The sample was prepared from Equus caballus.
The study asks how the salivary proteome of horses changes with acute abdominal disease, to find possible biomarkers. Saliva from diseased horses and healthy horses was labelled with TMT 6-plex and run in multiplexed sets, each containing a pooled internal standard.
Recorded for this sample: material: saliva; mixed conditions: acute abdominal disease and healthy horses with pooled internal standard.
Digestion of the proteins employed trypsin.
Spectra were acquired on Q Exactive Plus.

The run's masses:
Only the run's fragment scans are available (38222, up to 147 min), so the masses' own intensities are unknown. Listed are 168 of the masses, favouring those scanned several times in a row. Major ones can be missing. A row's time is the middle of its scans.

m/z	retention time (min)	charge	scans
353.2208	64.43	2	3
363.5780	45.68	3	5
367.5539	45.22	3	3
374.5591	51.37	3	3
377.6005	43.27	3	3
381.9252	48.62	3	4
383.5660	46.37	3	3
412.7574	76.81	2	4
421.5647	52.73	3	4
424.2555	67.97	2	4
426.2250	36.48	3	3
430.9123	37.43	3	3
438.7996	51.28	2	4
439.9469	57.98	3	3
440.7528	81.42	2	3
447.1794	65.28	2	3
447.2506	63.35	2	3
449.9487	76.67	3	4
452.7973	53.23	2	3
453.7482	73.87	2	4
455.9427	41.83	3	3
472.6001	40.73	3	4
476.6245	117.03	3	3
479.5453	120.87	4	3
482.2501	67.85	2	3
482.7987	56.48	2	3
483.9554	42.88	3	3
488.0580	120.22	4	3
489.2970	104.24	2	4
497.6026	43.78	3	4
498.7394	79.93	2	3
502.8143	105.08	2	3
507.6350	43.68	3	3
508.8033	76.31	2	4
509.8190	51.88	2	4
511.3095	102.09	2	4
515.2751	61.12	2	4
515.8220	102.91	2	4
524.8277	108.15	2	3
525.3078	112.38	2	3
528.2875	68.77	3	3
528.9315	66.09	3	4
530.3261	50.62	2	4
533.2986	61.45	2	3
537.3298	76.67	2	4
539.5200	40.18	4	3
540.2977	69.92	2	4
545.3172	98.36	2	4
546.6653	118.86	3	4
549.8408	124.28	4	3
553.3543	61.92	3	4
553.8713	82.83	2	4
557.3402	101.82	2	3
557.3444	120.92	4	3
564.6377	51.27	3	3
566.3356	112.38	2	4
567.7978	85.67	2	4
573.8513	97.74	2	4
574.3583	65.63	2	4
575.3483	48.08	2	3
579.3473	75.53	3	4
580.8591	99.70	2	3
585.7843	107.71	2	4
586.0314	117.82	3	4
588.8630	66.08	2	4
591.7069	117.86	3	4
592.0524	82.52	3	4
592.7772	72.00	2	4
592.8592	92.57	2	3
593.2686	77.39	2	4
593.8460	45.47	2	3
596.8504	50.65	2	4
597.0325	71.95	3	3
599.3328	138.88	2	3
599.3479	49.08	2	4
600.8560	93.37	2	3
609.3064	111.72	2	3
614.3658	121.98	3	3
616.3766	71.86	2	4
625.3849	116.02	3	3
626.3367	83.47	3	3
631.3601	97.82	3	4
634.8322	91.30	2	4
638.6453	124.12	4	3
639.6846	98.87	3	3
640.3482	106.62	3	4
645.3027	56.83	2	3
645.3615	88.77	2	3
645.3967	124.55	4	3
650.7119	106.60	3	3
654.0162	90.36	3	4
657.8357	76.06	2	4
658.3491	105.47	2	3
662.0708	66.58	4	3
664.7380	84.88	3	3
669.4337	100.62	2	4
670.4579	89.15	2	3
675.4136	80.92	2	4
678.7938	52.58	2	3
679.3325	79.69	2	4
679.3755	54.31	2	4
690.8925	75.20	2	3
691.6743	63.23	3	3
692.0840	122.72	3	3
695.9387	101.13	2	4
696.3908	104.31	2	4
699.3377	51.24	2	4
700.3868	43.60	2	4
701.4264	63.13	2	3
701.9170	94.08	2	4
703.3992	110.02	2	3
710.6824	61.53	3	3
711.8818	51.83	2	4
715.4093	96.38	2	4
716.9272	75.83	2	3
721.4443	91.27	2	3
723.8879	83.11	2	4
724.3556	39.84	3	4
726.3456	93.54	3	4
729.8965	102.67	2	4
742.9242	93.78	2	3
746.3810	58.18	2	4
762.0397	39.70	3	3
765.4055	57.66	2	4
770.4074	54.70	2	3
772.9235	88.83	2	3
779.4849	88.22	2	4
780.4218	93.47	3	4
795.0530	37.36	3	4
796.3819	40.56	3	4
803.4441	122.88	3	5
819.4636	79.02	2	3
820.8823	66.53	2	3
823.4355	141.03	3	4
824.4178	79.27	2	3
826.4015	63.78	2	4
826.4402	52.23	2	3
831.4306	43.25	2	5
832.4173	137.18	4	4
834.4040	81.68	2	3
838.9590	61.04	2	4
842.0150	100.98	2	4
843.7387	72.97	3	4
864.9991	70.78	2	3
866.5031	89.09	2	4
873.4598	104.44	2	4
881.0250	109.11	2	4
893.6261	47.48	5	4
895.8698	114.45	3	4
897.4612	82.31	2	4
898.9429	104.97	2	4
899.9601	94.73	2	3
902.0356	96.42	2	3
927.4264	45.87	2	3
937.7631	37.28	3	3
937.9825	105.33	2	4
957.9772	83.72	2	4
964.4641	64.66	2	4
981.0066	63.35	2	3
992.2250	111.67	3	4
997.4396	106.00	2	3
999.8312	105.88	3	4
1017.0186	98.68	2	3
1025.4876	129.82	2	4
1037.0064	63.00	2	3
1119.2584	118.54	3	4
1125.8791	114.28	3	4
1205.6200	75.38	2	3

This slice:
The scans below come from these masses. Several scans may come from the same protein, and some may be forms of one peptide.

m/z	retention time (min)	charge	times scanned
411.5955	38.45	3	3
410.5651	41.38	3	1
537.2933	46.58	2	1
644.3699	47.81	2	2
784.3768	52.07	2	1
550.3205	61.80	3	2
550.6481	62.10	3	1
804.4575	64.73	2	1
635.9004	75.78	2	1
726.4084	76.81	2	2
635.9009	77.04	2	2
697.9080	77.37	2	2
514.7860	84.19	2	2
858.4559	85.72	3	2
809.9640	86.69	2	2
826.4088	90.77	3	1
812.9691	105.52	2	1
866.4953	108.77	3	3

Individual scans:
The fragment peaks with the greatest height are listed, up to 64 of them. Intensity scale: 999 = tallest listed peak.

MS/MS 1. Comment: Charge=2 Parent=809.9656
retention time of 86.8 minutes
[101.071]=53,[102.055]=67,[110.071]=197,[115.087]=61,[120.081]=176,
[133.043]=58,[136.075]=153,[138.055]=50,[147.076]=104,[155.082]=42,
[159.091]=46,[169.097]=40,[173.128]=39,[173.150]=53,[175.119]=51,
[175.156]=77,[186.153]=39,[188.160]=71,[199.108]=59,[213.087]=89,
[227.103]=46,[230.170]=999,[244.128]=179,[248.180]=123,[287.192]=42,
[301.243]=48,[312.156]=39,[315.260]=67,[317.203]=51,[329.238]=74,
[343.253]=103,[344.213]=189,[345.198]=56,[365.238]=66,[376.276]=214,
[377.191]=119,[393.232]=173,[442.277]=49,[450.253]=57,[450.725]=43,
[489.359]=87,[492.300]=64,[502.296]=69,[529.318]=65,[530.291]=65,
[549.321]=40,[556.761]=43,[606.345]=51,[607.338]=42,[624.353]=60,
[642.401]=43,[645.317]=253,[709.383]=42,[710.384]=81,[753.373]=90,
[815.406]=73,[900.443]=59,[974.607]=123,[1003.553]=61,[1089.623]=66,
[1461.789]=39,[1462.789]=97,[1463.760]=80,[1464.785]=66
Match: [TMT6plex]-NWN[Deamidated]GSVEILK[TMT6plex]
Assignment confidence: 99%
Other candidates: none
Protein: protein-glutamine gamma-glutamyltransferase (TGM3, F6YMM5)
Fragment matches: 102.055 -> E immonium, 159.091 -> W immonium, 230.170 -> tag ion, 344.213 -> b1, 376.276 -> y1, 489.359 -> y2, 502.296 -> a2, 530.291 -> b2, 645.317 -> b3, 974.607 -> y7, 1089.623 -> y8

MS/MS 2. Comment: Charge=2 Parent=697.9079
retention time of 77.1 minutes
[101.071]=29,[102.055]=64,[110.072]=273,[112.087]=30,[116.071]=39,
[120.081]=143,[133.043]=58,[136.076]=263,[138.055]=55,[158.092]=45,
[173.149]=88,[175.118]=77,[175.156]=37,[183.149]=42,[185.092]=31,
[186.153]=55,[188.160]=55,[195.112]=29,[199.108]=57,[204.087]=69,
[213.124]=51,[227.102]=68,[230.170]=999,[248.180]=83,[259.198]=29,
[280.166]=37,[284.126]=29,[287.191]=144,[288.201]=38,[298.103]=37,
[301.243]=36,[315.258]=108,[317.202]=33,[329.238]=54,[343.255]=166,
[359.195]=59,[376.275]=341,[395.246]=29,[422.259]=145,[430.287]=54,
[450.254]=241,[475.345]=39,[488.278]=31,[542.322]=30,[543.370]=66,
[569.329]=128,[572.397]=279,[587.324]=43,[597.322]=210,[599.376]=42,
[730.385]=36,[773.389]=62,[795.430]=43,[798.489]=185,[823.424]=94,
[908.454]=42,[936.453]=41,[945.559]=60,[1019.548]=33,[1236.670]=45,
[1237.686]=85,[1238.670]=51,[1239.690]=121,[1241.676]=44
Match: [TMT6plex]-GYFPEPVK[TMT6plex]
Assignment confidence: 98%
Other candidates: none
Protein: Immunoglobulin gamma 1 heavy chain constant region (IGHC1, Q95M34)
Fragment matches: 102.055 -> E immonium, 120.081 -> F immonium, 136.076 -> Y immonium, 230.170 -> tag ion, 259.198 -> a1, 287.191 -> b1, 376.275 -> y1, 422.259 -> a2, 450.254 -> b2, 475.345 -> y2, 569.329 -> a3, 572.397 -> y3, 597.322 -> b3, 798.489 -> y5, 823.424 -> b5, 945.559 -> y6, 1019.548 -> b7

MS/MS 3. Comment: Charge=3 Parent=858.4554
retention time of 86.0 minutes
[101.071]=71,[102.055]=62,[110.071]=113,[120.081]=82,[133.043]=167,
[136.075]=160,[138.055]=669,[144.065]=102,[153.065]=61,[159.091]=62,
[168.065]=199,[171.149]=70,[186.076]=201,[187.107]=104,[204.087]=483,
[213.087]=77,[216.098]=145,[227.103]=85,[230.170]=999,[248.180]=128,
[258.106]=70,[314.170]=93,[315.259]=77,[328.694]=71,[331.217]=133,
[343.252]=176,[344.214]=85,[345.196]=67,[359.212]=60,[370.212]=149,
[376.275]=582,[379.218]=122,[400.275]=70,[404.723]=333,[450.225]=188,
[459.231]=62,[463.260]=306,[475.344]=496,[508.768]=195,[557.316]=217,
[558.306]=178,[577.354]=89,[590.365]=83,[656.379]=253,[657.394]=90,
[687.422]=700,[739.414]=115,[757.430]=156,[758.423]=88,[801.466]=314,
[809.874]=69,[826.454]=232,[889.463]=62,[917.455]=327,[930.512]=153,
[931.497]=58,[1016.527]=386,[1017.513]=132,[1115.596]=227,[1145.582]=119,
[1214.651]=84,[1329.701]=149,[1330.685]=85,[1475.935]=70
Match: [TMT6plex]-TPEVTC[Carbamidomethyl]VVVDVSQENPDVK[TMT6plex]
Assignment confidence: 99%
Other candidates: none
Protein: Immunoglobulin gamma 1 heavy chain constant region (IGHC1, Q95M34)
Fragment matches: 101.071 -> Q immonium, 102.055 -> E immonium, 133.043 -> C(cam) immonium, 230.170 -> tag ion, 314.170 -> int VVD, 331.217 -> b1, 344.214 -> y4²⁺, 376.275 -> y1, 400.275 -> a2, 475.344 -> y2, 557.316 -> b3, 590.365 -> y3, 656.379 -> b4, 687.422 -> y4, 739.414 -> b5-H2O, 757.430 -> b5, 801.466 -> y5, 889.463 -> a6, 917.455 -> b6, 930.512 -> y6, 1016.527 -> b7, 1115.596 -> b8, 1145.582 -> y8, 1214.651 -> b9, 1329.701 -> b10

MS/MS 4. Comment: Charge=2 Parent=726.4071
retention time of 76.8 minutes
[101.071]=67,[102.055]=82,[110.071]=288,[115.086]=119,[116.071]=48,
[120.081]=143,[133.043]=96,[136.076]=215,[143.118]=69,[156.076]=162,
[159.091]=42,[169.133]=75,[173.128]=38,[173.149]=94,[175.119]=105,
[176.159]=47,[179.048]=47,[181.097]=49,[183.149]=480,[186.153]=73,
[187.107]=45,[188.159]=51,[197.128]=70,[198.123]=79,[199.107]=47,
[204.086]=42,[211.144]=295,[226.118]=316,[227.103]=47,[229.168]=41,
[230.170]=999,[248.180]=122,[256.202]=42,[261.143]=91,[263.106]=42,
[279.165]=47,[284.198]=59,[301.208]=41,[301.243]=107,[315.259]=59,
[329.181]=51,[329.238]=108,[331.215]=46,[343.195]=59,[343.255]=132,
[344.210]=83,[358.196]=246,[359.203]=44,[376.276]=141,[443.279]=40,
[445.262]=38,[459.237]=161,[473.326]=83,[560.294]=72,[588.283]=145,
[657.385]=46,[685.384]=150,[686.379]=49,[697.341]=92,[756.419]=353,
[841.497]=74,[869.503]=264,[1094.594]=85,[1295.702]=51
Match: [TMT6plex]-VNNQALPQPIE
Assignment confidence: 99%
Other candidates: none
Protein: Immunoglobulin gamma 1 heavy chain constant region (IGHC1, Q95M34)
Fragment matches: 101.071 -> Q immonium, 102.055 -> E immonium, 230.170 -> tag ion, 261.143 -> y2, 301.243 -> a1, 329.238 -> b1, 358.196 -> y3, 443.279 -> b2, 657.385 -> a4, 685.384 -> b4, 756.419 -> b5, 869.503 -> b6

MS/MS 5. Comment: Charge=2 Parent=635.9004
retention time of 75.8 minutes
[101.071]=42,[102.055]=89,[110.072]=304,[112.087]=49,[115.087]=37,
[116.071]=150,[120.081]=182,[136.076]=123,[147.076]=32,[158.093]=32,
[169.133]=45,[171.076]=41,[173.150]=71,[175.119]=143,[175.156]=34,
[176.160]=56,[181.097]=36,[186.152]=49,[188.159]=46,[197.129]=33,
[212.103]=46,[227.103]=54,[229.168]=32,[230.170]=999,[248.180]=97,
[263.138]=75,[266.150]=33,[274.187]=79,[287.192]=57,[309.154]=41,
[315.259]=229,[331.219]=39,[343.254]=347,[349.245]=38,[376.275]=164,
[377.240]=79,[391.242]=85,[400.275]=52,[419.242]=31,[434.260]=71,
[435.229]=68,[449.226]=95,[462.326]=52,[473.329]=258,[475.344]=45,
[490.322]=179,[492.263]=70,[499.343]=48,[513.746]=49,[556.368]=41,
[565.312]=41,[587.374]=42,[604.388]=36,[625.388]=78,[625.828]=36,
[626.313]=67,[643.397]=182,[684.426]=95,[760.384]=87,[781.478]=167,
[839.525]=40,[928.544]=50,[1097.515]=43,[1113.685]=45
Match: [TMT6plex]-IFPPNPK[TMT6plex]
Assignment confidence: 98%
Other candidates: none
Protein: Immunoglobulin gamma 1 heavy chain constant region (IGHC1, Q95M34)
Fragment matches: 120.081 -> F immonium, 230.170 -> tag ion, 309.154 -> int PPN, 315.259 -> a1, 343.254 -> b1, 376.275 -> y1, 391.242 -> y5²⁺, 462.326 -> a2, 473.329 -> y2, 490.322 -> b2, 587.374 -> b3, 684.426 -> b4, 781.478 -> y5, 928.544 -> y6

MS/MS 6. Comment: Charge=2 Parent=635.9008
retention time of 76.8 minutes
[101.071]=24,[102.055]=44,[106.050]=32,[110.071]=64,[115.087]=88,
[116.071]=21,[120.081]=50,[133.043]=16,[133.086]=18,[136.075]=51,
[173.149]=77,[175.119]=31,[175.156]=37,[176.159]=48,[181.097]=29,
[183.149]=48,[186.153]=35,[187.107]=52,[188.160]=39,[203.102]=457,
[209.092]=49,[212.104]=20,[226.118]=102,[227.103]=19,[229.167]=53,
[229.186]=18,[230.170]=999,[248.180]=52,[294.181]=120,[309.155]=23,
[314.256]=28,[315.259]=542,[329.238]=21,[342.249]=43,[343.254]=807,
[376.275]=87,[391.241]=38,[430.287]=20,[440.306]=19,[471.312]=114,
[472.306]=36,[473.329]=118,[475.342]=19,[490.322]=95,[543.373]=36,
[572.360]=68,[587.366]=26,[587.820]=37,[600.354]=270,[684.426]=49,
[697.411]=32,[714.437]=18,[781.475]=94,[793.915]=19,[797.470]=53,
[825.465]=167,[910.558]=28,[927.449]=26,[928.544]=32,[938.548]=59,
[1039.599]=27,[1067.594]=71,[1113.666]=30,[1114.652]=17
Same precursor as scan 5. The peaks in common include that scan's b1, b2, b4, y1, y2, y5, y5²⁺ and y6.
Match: [TMT6plex]-IFPPNPK[TMT6plex]
Assignment confidence: 98%
Other candidates: none
Protein: Immunoglobulin gamma 1 heavy chain constant region (IGHC1, Q95M34)
Fragment matches: 120.081 -> F immonium, 230.170 -> tag ion, 309.155 -> int PPN, 315.259 -> a1, 343.254 -> b1, 376.275 -> y1, 391.241 -> y5²⁺, 472.306 -> b2-H2O, 473.329 -> y2, 490.322 -> b2, 684.426 -> b4, 781.475 -> y5, 928.544 -> y6

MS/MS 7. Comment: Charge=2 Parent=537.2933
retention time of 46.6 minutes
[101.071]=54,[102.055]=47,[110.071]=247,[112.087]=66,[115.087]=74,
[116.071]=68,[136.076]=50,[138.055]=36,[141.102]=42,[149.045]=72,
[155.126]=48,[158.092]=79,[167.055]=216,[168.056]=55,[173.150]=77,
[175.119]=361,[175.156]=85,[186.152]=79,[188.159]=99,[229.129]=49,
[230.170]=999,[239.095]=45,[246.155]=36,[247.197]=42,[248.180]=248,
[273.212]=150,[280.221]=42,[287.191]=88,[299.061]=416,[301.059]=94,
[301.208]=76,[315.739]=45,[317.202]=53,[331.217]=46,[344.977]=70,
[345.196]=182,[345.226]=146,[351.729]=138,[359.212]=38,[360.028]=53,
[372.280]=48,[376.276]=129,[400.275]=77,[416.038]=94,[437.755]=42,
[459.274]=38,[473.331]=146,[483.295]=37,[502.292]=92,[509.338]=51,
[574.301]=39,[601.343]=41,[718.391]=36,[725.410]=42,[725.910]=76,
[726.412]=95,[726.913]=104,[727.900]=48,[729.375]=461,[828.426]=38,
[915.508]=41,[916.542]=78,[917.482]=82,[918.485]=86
Match: [TMT6plex]-DPATDVAR
Assignment confidence: 95%
Other candidates: none
Protein: protein-glutamine gamma-glutamyltransferase (TGM3, F6YMM5)
Fragment matches: 112.087 -> R-NH3 immonium, 158.092 -> y1-NH3, 175.119 -> y1, 229.129 -> y2-NH3, 230.170 -> tag ion, 246.155 -> y2, 317.202 -> a1, 345.196 -> b1, 345.226 -> y3, 828.426 -> b6

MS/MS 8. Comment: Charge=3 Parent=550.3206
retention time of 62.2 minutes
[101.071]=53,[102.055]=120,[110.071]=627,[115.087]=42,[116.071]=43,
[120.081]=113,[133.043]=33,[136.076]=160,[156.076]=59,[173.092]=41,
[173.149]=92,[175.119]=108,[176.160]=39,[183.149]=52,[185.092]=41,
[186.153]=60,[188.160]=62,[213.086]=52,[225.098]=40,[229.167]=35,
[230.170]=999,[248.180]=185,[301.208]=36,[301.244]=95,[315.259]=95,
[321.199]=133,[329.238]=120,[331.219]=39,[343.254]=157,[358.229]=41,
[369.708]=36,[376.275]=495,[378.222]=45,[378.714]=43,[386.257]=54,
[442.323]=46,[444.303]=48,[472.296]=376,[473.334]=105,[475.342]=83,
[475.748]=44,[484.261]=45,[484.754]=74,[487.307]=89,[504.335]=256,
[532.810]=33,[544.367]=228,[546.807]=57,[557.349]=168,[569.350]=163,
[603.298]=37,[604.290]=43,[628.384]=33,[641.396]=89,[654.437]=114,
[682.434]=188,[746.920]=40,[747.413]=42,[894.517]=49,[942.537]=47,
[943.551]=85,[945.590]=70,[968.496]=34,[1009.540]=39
Match: [TMT6plex]-IEPIPDNHQK[TMT6plex]
Assignment confidence: 99%
Other candidates: none
Protein: Immunoglobulin gamma 1 heavy chain constant region (IGHC1, Q95M34)
Fragment matches: 101.071 -> Q immonium, 102.055 -> E immonium, 110.071 -> H immonium, 185.092 -> int PD-CO, 213.086 -> int PD, 230.170 -> tag ion, 315.259 -> a1, 321.199 -> y3²⁺, 343.254 -> b1, 369.708 -> y4-NH3²⁺, 376.275 -> y1, 378.222 -> y4²⁺, 444.303 -> a2, 472.296 -> b2, 475.748 -> y6-NH3²⁺, 484.261 -> y6²⁺, 487.307 -> y2-NH3, 504.335 -> y2, 569.350 -> b3, 641.396 -> y3, 654.437 -> a4, 682.434 -> b4, 894.517 -> b6

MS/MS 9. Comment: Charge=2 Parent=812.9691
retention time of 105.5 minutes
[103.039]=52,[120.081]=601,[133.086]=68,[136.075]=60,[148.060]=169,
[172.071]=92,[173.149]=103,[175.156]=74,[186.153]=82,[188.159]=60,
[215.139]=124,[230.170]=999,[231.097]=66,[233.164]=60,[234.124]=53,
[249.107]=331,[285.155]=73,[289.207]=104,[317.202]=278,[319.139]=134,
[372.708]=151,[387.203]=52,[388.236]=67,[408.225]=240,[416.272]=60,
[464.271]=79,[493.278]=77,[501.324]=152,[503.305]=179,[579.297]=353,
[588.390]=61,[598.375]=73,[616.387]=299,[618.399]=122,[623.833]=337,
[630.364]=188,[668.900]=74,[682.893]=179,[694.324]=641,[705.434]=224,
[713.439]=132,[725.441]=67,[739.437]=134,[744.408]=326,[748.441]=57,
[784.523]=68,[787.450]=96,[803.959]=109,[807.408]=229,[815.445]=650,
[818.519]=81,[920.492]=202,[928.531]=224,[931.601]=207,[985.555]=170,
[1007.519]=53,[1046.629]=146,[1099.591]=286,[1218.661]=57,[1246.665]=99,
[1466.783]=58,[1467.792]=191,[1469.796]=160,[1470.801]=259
Match: unknown

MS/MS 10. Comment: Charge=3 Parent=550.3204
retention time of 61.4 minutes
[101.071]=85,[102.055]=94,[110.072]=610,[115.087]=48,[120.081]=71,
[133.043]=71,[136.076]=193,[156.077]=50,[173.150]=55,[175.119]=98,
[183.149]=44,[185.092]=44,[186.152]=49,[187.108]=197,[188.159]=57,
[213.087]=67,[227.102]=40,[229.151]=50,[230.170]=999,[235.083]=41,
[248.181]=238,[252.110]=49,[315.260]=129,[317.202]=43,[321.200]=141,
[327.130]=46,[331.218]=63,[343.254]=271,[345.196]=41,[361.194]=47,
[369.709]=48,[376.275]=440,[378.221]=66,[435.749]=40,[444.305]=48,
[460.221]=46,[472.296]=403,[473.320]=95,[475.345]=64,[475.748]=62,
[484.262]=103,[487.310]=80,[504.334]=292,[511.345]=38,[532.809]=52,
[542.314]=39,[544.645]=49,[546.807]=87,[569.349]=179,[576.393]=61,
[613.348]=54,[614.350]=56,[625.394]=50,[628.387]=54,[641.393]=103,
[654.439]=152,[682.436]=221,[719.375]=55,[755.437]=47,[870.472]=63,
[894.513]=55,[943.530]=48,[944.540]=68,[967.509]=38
Same precursor as scan 8. The peaks in common include that scan's b4, b6, y1, y2, y3, y3²⁺, y4²⁺ and y6²⁺.
Match: [TMT6plex]-IEPIPDNHQK[TMT6plex]
Assignment confidence: 99%
Other candidates: none
Protein: Immunoglobulin gamma 1 heavy chain constant region (IGHC1, Q95M34)
Fragment matches: 101.071 -> Q immonium, 102.055 -> E immonium, 110.072 -> H immonium, 185.092 -> int PD-CO, 213.087 -> int PD, 227.102 -> int EP, 230.170 -> tag ion, 252.110 -> int NH, 315.260 -> a1, 321.200 -> y3²⁺, 327.130 -> int PDN, 343.254 -> b1, 369.709 -> y4-NH3²⁺, 376.275 -> y1, 378.221 -> y4²⁺, 444.305 -> a2, 472.296 -> b2, 475.748 -> y6-NH3²⁺, 484.262 -> y6²⁺, 487.310 -> y2-NH3, 504.334 -> y2, 544.645 -> precursor-NH3³⁺, 569.349 -> b3, 641.393 -> y3, 654.439 -> a4, 682.436 -> b4, 755.437 -> y4, 894.513 -> b6, 967.509 -> y6

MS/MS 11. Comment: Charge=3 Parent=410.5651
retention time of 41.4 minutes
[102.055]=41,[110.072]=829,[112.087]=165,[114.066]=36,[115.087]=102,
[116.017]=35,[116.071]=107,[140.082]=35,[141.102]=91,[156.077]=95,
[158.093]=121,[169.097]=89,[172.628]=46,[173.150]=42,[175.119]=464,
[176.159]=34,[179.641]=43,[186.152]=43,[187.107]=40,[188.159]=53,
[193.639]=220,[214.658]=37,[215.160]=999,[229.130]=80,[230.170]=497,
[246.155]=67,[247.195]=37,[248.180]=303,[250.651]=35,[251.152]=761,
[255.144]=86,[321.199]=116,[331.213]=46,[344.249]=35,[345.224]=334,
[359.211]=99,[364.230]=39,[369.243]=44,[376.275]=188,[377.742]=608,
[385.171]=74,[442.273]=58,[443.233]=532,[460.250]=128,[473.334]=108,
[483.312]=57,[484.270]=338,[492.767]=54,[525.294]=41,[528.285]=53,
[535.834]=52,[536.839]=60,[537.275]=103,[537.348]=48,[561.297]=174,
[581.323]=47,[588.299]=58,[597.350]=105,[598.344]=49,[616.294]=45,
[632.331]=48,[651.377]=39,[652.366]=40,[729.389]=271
Relative to scan 7, this peptide measures about 156.10 Da heavier. Recurring here: scan 7's y1, y2 and y3.
Match: [TMT6plex]-RDPATDVAR
Assignment confidence: 99%
Other candidates: none
Protein: protein-glutamine gamma-glutamyltransferase (TGM3, F6YMM5)
Fragment matches: 112.087 -> R-NH3 immonium, 158.093 -> y1-NH3, 175.119 -> y1, 193.639 -> b1²⁺, 229.130 -> y2-NH3, 230.170 -> tag ion, 246.155 -> y2, 251.152 -> b2²⁺, 345.224 -> y3, 385.171 -> int DPAT, 443.233 -> b6²⁺, 460.250 -> y4, 484.270 -> b2-NH3, 492.767 -> b7²⁺, 528.285 -> b8²⁺, 561.297 -> y5, 581.323 -> b3-NH3, 598.344 -> b3, 632.331 -> y6, 651.377 -> b4-H2O, 652.366 -> b4-NH3, 729.389 -> y7

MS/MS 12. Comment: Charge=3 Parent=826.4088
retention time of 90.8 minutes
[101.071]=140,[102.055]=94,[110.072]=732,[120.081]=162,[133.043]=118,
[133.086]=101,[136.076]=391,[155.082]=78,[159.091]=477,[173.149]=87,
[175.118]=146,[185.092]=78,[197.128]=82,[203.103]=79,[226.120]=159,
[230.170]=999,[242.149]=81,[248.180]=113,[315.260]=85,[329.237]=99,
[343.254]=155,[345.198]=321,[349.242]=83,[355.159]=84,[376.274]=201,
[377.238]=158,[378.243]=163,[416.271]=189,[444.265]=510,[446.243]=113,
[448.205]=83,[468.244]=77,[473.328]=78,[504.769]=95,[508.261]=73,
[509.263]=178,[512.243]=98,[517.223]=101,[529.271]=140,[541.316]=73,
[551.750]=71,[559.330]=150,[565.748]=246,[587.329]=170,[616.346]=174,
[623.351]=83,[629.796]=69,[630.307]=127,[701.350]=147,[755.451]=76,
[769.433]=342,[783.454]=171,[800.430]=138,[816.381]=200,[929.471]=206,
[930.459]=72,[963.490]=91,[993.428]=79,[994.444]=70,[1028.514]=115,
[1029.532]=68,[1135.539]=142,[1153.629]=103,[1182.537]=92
Match: [TMT6plex]-TDLGPSYN[Deamidated]GWQVLDATPQER
Assignment confidence: 90%
Other candidates: none
Protein: protein-glutamine gamma-glutamyltransferase (TGM3, F6YMM5)
Fragment matches: 101.071 -> Q immonium, 102.055 -> E immonium, 136.076 -> Y immonium, 159.091 -> W immonium, 175.118 -> y1, 230.170 -> tag ion, 355.159 -> int PQE, 446.243 -> b2, 512.243 -> y4-NH3, 529.271 -> y4, 541.316 -> b3-H2O, 559.330 -> b3, 616.346 -> b4, 701.350 -> y6, 800.430 -> b6, 816.381 -> y7, 929.471 -> y8, 963.490 -> b7, 1135.539 -> b9

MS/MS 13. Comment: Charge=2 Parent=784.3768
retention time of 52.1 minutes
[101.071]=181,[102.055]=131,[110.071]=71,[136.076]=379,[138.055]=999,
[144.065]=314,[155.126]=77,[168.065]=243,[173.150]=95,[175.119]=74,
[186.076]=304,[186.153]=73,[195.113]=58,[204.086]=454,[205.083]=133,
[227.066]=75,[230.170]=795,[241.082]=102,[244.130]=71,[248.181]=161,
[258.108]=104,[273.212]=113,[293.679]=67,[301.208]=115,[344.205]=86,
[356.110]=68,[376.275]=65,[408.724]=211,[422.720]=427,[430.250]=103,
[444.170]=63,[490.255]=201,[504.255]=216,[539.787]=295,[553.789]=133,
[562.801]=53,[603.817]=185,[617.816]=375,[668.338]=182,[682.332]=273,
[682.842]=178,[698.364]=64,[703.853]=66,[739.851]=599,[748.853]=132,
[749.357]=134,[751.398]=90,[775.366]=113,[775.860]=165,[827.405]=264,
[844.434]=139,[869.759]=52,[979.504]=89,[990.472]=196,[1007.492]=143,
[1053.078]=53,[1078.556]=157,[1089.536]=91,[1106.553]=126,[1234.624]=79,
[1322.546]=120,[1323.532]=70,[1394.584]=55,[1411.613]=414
Match: [TMT6plex]-AEREEYVQEDA
Assignment confidence: 99%
Other candidates: none
Protein: protein-glutamine gamma-glutamyltransferase (TGM3, F6YMM5)
Fragment matches: 101.071 -> Q immonium, 102.055 -> E immonium, 136.076 -> Y immonium, 205.083 -> y2, 230.170 -> tag ion, 273.212 -> a1, 301.208 -> b1, 422.720 -> b5²⁺, 430.250 -> b2, 444.170 -> y4-H2O, 504.255 -> b6²⁺, 553.789 -> b7²⁺, 617.816 -> b8²⁺, 682.332 -> b9²⁺, 698.364 -> b4-NH3, 739.851 -> b10²⁺, 775.366 -> precursor-H2O²⁺, 775.860 -> precursor-NH3²⁺, 827.405 -> b5-NH3, 844.434 -> b5, 979.504 -> a6, 990.472 -> b6-NH3, 1007.492 -> b6, 1089.536 -> b7-NH3, 1106.553 -> b7, 1234.624 -> b8

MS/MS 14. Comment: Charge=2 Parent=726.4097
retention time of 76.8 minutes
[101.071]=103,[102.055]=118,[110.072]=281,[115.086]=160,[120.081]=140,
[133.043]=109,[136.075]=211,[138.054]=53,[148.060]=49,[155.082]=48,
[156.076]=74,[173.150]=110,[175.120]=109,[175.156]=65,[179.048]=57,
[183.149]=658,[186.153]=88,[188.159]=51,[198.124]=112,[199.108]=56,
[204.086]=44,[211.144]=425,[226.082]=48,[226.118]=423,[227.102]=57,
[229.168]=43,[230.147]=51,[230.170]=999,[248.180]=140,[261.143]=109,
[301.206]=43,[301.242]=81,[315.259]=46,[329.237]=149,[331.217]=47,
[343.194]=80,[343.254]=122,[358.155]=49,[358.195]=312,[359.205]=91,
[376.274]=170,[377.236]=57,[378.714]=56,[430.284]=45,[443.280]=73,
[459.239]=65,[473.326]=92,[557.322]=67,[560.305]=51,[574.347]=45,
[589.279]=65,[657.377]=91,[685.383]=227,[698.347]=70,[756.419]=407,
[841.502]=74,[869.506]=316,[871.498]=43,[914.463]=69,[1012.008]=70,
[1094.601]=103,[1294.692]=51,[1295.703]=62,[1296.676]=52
The same precursor as scan 4 and at about the same time. Shared peaks include that scan's b1, b2, b4, b5, b6, y2 and y3.
Match: [TMT6plex]-VNNQALPQPIE
Assignment confidence: 99%
Other candidates: none
Protein: Immunoglobulin gamma 1 heavy chain constant region (IGHC1, Q95M34)
Fragment matches: 101.071 -> Q immonium, 102.055 -> E immonium, 148.060 -> y1, 230.170 -> tag ion, 261.143 -> y2, 301.242 -> a1, 329.237 -> b1, 358.195 -> y3, 443.280 -> b2, 557.322 -> b3, 685.383 -> b4, 756.419 -> b5, 841.502 -> a6, 869.506 -> b6, 1094.601 -> b8

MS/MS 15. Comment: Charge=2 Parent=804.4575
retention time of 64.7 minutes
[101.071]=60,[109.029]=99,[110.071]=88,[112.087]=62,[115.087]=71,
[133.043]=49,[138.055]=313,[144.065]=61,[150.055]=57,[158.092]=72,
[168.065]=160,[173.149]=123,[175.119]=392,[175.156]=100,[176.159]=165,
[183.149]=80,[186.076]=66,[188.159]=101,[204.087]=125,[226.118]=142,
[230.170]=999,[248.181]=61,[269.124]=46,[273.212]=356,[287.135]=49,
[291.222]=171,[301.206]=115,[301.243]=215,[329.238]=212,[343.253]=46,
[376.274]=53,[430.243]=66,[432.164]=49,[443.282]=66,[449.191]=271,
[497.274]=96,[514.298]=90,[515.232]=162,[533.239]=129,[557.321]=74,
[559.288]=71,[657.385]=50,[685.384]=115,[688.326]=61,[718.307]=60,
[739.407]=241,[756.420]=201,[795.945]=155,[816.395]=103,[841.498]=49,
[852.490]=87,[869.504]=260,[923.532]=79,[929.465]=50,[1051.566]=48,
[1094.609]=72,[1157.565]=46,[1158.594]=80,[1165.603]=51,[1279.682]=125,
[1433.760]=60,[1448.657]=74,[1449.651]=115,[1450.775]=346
Compared with scan 14, this peptide measures about 156.10 Da heavier. Shared peaks include that scan's b1, b2, b3, b4, b5, b6 and b8. Shifted by that mass: that scan's y3 to 514.298 (y4 here).
Match: [TMT6plex]-VNNQALPQPIER
Assignment confidence: 99%
Other candidates: none
Protein: Immunoglobulin gamma 1 heavy chain constant region (IGHC1, Q95M34)
Fragment matches: 101.071 -> Q immonium, 112.087 -> R-NH3 immonium, 158.092 -> y1-NH3, 175.119 -> y1, 230.170 -> tag ion, 287.135 -> y2-NH3, 301.243 -> a1, 329.238 -> b1, 443.282 -> b2, 497.274 -> y4-NH3, 514.298 -> y4, 557.321 -> b3, 657.385 -> a4, 685.384 -> b4, 739.407 -> y6, 756.420 -> b5, 795.945 -> precursor-NH3²⁺, 852.490 -> y7, 869.504 -> b6, 923.532 -> y8, 1094.609 -> b8, 1279.682 -> y11

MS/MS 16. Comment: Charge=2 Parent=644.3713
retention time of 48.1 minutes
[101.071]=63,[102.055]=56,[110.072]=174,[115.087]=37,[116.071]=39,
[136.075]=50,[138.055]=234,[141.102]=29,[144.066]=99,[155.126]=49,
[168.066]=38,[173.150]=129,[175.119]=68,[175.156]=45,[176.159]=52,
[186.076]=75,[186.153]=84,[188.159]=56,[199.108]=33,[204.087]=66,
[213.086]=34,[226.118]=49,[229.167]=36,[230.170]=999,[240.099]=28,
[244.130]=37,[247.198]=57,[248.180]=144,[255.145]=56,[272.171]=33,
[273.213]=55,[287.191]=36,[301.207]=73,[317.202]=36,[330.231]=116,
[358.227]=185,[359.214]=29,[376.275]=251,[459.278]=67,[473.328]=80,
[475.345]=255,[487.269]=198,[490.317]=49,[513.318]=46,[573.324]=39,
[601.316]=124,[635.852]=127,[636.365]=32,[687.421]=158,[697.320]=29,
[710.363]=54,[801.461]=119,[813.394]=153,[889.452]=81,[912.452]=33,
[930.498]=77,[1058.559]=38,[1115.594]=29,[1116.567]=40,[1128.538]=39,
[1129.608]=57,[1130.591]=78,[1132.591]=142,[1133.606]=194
Against scan 3, this peptide measures about 1285.62 Da lighter. The peaks in common include scan 3's y1, y2, y4, y5 and y6.
Match: [TMT6plex]-QENPDVK[TMT6plex]
Assignment confidence: 95%
Other candidates: none
Protein: Immunoglobulin gamma 1 heavy chain constant region (IGHC1, Q95M34)
Fragment matches: 101.071 -> Q immonium, 102.055 -> E immonium, 230.170 -> tag ion, 330.231 -> a1, 358.227 -> b1, 376.275 -> y1, 459.278 -> a2, 475.345 -> y2, 487.269 -> b2, 573.324 -> a3, 601.316 -> b3, 635.852 -> precursor-NH3²⁺, 687.421 -> y4, 801.461 -> y5, 813.394 -> b5, 912.452 -> b6, 930.498 -> y6

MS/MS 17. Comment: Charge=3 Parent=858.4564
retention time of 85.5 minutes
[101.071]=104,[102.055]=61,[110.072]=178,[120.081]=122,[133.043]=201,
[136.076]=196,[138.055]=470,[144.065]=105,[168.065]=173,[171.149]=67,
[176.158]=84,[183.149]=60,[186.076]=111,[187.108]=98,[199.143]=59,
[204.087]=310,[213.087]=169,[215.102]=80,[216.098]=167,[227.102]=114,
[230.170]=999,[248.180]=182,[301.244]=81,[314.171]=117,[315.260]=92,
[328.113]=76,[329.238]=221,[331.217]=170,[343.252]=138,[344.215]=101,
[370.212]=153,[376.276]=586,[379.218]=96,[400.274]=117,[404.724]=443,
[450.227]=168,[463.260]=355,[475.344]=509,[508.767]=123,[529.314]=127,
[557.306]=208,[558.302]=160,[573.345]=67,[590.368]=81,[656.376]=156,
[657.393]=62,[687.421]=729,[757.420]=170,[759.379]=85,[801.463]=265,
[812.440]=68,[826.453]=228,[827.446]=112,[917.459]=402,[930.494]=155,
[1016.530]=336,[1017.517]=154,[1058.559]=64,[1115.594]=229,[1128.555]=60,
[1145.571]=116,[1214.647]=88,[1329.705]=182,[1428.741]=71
Same precursor as scan 3. Shared peaks include that scan's b10, y1, y2, y3, y4, y4²⁺, y5 and y6.
Match: [TMT6plex]-TPEVTC[Carbamidomethyl]VVVDVSQENPDVK[TMT6plex]
Assignment confidence: 99%
Other candidates: none
Protein: Immunoglobulin gamma 1 heavy chain constant region (IGHC1, Q95M34)
Fragment matches: 101.071 -> Q immonium, 102.055 -> E immonium, 133.043 -> C(cam) immonium, 171.149 -> int VV-CO, 187.108 -> int VS, 199.143 -> int VV, 213.087 -> int PD, 215.102 -> int VD, 216.098 -> int SQ, 227.102 -> int PE, 230.170 -> tag ion, 314.171 -> int VVD, 331.217 -> b1, 344.215 -> y4²⁺, 376.276 -> y1, 400.274 -> a2, 475.344 -> y2, 529.314 -> a3, 557.306 -> b3, 573.345 -> y3-NH3, 590.368 -> y3, 656.376 -> b4, 687.421 -> y4, 757.420 -> b5, 801.463 -> y5, 917.459 -> b6, 930.494 -> y6, 1016.530 -> b7, 1058.559 -> y7, 1115.594 -> b8, 1128.555 -> y8-NH3, 1214.647 -> b9, 1329.705 -> b10, 1428.741 -> b11

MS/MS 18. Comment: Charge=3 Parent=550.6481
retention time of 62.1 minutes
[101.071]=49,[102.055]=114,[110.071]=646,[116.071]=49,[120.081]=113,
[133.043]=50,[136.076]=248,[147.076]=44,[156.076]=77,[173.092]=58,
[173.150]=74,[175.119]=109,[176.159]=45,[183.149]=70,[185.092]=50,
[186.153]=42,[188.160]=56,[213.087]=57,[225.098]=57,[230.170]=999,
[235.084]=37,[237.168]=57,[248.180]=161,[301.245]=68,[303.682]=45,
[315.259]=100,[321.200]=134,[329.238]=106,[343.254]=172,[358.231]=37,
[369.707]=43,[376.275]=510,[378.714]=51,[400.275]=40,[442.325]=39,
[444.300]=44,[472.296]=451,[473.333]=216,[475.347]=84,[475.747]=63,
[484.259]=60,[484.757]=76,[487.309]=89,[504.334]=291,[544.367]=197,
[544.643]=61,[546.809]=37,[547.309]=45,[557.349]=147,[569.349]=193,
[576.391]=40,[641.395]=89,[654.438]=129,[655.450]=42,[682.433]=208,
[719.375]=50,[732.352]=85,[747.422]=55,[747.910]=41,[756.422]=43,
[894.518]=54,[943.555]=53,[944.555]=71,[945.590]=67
Relative to scan 8, this peptide measures about 0.98 Da heavier. Recurring here: scan 8's b2, b3, b4, b6, y1, y2, y3 and y3²⁺. Shifted by that mass, divided by the ion's charge: scan 8's y4²⁺ to 378.714, y6²⁺ to 484.757.
Match: [TMT6plex]-IEPIPDN[Deamidated]HQK[TMT6plex]
Assignment confidence: 99%
Other candidates: none
Protein: Immunoglobulin gamma 1 heavy chain constant region (IGHC1, Q95M34)
Fragment matches: 101.071 -> Q immonium, 102.055 -> E immonium, 110.071 -> H immonium, 185.092 -> int PD-CO, 213.087 -> int PD, 230.170 -> tag ion, 315.259 -> a1, 321.200 -> y3²⁺, 343.254 -> b1, 376.275 -> y1, 378.714 -> y4²⁺, 444.300 -> a2, 472.296 -> b2, 475.747 -> y6-H2O²⁺, 484.757 -> y6²⁺, 487.309 -> y2-NH3, 504.334 -> y2, 544.643 -> precursor-H2O³⁺, 569.349 -> b3, 641.395 -> y3, 654.438 -> a4, 682.433 -> b4, 756.422 -> y4, 894.518 -> b6

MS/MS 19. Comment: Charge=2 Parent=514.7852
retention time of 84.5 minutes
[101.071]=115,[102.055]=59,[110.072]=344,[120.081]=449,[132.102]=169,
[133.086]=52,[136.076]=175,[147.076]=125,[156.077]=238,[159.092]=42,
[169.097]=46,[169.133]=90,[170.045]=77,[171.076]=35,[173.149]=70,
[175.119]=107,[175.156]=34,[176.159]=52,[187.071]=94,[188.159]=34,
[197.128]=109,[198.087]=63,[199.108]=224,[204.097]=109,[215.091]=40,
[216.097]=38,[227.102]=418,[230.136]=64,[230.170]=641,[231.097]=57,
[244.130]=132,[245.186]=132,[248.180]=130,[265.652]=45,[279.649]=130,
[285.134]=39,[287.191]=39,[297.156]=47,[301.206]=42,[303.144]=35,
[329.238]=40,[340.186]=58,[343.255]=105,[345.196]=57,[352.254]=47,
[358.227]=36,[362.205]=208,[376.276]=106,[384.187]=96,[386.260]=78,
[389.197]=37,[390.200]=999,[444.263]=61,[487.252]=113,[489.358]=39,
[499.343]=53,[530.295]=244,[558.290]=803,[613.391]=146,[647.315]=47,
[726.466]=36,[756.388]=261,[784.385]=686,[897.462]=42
Match: [TMT6plex]-C[Carbamidomethyl]PAPELL
Assignment confidence: 95%
Other candidates: none
Protein: Immunoglobulin gamma 1 heavy chain constant region (IGHC1, Q95M34)
Fragment matches: 102.055 -> E immonium, 132.102 -> y1, 230.170 -> tag ion, 245.186 -> y2, 340.186 -> int PEL, 362.205 -> a1, 390.200 -> b1, 487.252 -> b2, 530.295 -> a3, 558.290 -> b3, 756.388 -> a5, 784.385 -> b5, 897.462 -> b6

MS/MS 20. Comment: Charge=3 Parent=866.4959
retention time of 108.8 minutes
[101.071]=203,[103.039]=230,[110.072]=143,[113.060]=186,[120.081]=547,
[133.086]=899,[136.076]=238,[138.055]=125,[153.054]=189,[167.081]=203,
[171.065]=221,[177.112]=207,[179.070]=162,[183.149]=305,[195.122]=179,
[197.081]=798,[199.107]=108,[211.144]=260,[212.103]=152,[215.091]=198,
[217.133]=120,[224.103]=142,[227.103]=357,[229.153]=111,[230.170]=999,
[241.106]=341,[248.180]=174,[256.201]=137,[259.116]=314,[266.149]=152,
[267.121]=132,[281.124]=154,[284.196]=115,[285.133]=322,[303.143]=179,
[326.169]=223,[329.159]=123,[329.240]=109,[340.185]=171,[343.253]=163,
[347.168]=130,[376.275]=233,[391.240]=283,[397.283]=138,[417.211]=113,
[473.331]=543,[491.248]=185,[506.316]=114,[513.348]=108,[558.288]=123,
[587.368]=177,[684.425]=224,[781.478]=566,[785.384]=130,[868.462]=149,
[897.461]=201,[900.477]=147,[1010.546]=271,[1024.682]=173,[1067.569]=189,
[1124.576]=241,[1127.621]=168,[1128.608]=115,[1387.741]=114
Match: [TMT6plex]-C[Carbamidomethyl]PAPELLGGPSVFIFPPNPK[TMT6plex] at M+2
Assignment confidence: 90%
Other candidates: none
Protein: Immunoglobulin gamma 1 heavy chain constant region (IGHC1, Q95M34)
Fragment matches: 120.081 -> F immonium, 212.103 -> int GGP, 230.170 -> tag ion, 266.149 -> int PAP, 284.196 -> int LLG, 340.185 -> int PEL, 376.275 -> y1, 391.240 -> y5²⁺, 473.331 -> y2, 558.288 -> b3, 587.368 -> y3, 684.425 -> y4, 781.478 -> y5, 897.461 -> b6, 1010.546 -> b7, 1067.569 -> b8, 1124.576 -> b9

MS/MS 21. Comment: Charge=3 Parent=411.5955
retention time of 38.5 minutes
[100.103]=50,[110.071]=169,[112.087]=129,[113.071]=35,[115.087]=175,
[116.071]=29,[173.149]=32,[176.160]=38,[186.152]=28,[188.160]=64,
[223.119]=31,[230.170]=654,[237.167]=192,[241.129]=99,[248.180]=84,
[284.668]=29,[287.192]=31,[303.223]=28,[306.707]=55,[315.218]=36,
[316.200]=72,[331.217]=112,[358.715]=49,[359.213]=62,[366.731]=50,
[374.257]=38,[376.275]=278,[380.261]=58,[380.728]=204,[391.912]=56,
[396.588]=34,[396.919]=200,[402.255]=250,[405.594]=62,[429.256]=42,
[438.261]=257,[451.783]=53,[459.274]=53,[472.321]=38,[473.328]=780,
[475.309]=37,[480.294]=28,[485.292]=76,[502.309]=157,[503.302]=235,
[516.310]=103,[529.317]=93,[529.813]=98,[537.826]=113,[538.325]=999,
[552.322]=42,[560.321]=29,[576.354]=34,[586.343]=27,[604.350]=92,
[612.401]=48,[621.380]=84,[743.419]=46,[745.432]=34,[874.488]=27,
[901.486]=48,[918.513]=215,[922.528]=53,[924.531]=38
Match: [TMT6plex]-TATTRPK[TMT6plex]
Assignment confidence: 99%
Other candidates: none
Protein: Immunoglobulin gamma 1 heavy chain constant region (IGHC1, Q95M34)
Fragment matches: 112.087 -> R-NH3 immonium, 230.170 -> tag ion, 237.167 -> y2²⁺, 303.223 -> a1, 306.707 -> y3-NH3²⁺, 315.218 -> y3²⁺, 331.217 -> b1, 374.257 -> a2, 376.275 -> y1, 380.728 -> b5²⁺, 402.255 -> b2, 405.594 -> precursor-H2O³⁺, 429.256 -> b6²⁺, 451.783 -> y6²⁺, 473.328 -> y2, 475.309 -> a3, 485.292 -> b3-H2O, 503.302 -> b3, 576.354 -> a4, 586.343 -> b4-H2O, 604.350 -> b4, 612.401 -> y3-NH3, 743.419 -> b5-NH3

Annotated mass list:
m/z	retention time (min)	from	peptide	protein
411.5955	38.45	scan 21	[TMT6plex]-TATTRPK[TMT6plex]	IGHC1
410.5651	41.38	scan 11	[TMT6plex]-RDPATDVAR	TGM3
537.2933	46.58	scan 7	[TMT6plex]-DPATDVAR	TGM3
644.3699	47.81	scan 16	[TMT6plex]-QENPDVK[TMT6plex]	IGHC1
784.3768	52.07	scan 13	[TMT6plex]-AEREEYVQEDA	TGM3
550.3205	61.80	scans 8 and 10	[TMT6plex]-IEPIPDNHQK[TMT6plex]	IGHC1
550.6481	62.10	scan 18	[TMT6plex]-IEPIPDN[Deamidated]HQK[TMT6plex]	IGHC1
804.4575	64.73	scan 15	[TMT6plex]-VNNQALPQPIER	IGHC1
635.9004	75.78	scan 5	[TMT6plex]-IFPPNPK[TMT6plex]	IGHC1
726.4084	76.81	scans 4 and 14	[TMT6plex]-VNNQALPQPIE	IGHC1
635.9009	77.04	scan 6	[TMT6plex]-IFPPNPK[TMT6plex]	IGHC1
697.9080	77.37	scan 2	[TMT6plex]-GYFPEPVK[TMT6plex]	IGHC1
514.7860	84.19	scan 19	[TMT6plex]-C[Carbamidomethyl]PAPELL	IGHC1
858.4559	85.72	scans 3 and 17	[TMT6plex]-TPEVTC[Carbamidomethyl]VVVDVSQENPDVK[TMT6plex]	IGHC1
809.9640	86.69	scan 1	[TMT6plex]-NWN[Deamidated]GSVEILK[TMT6plex]	TGM3
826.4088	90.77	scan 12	[TMT6plex]-TDLGPSYN[Deamidated]GWQVLDATPQER	TGM3
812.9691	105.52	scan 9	unassigned	-
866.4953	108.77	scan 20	[TMT6plex]-C[Carbamidomethyl]PAPELLGGPSVFIFPPNPK[TMT6plex] at M+2	IGHC1

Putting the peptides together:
- Scans 1, 7, 11, 12 and 13: 5 peptides of protein-glutamine gamma-glutamyltransferase (TGM3, F6YMM5). These scans cover residues 151-161, 202-210, 250-259 and 342-361 of its 694 residues.
- Scans 2, 3, 4, 5, 6, 8, 10, 14, 15, 16, 17, 18, 19, 20 and 21: 10 peptides of Immunoglobulin gamma 1 heavy chain constant region (IGHC1, Q95M34). These scans cover residues 31-38, 98-107, 117-136, 144-162, 174-180 and 211-222 of its 337 residues.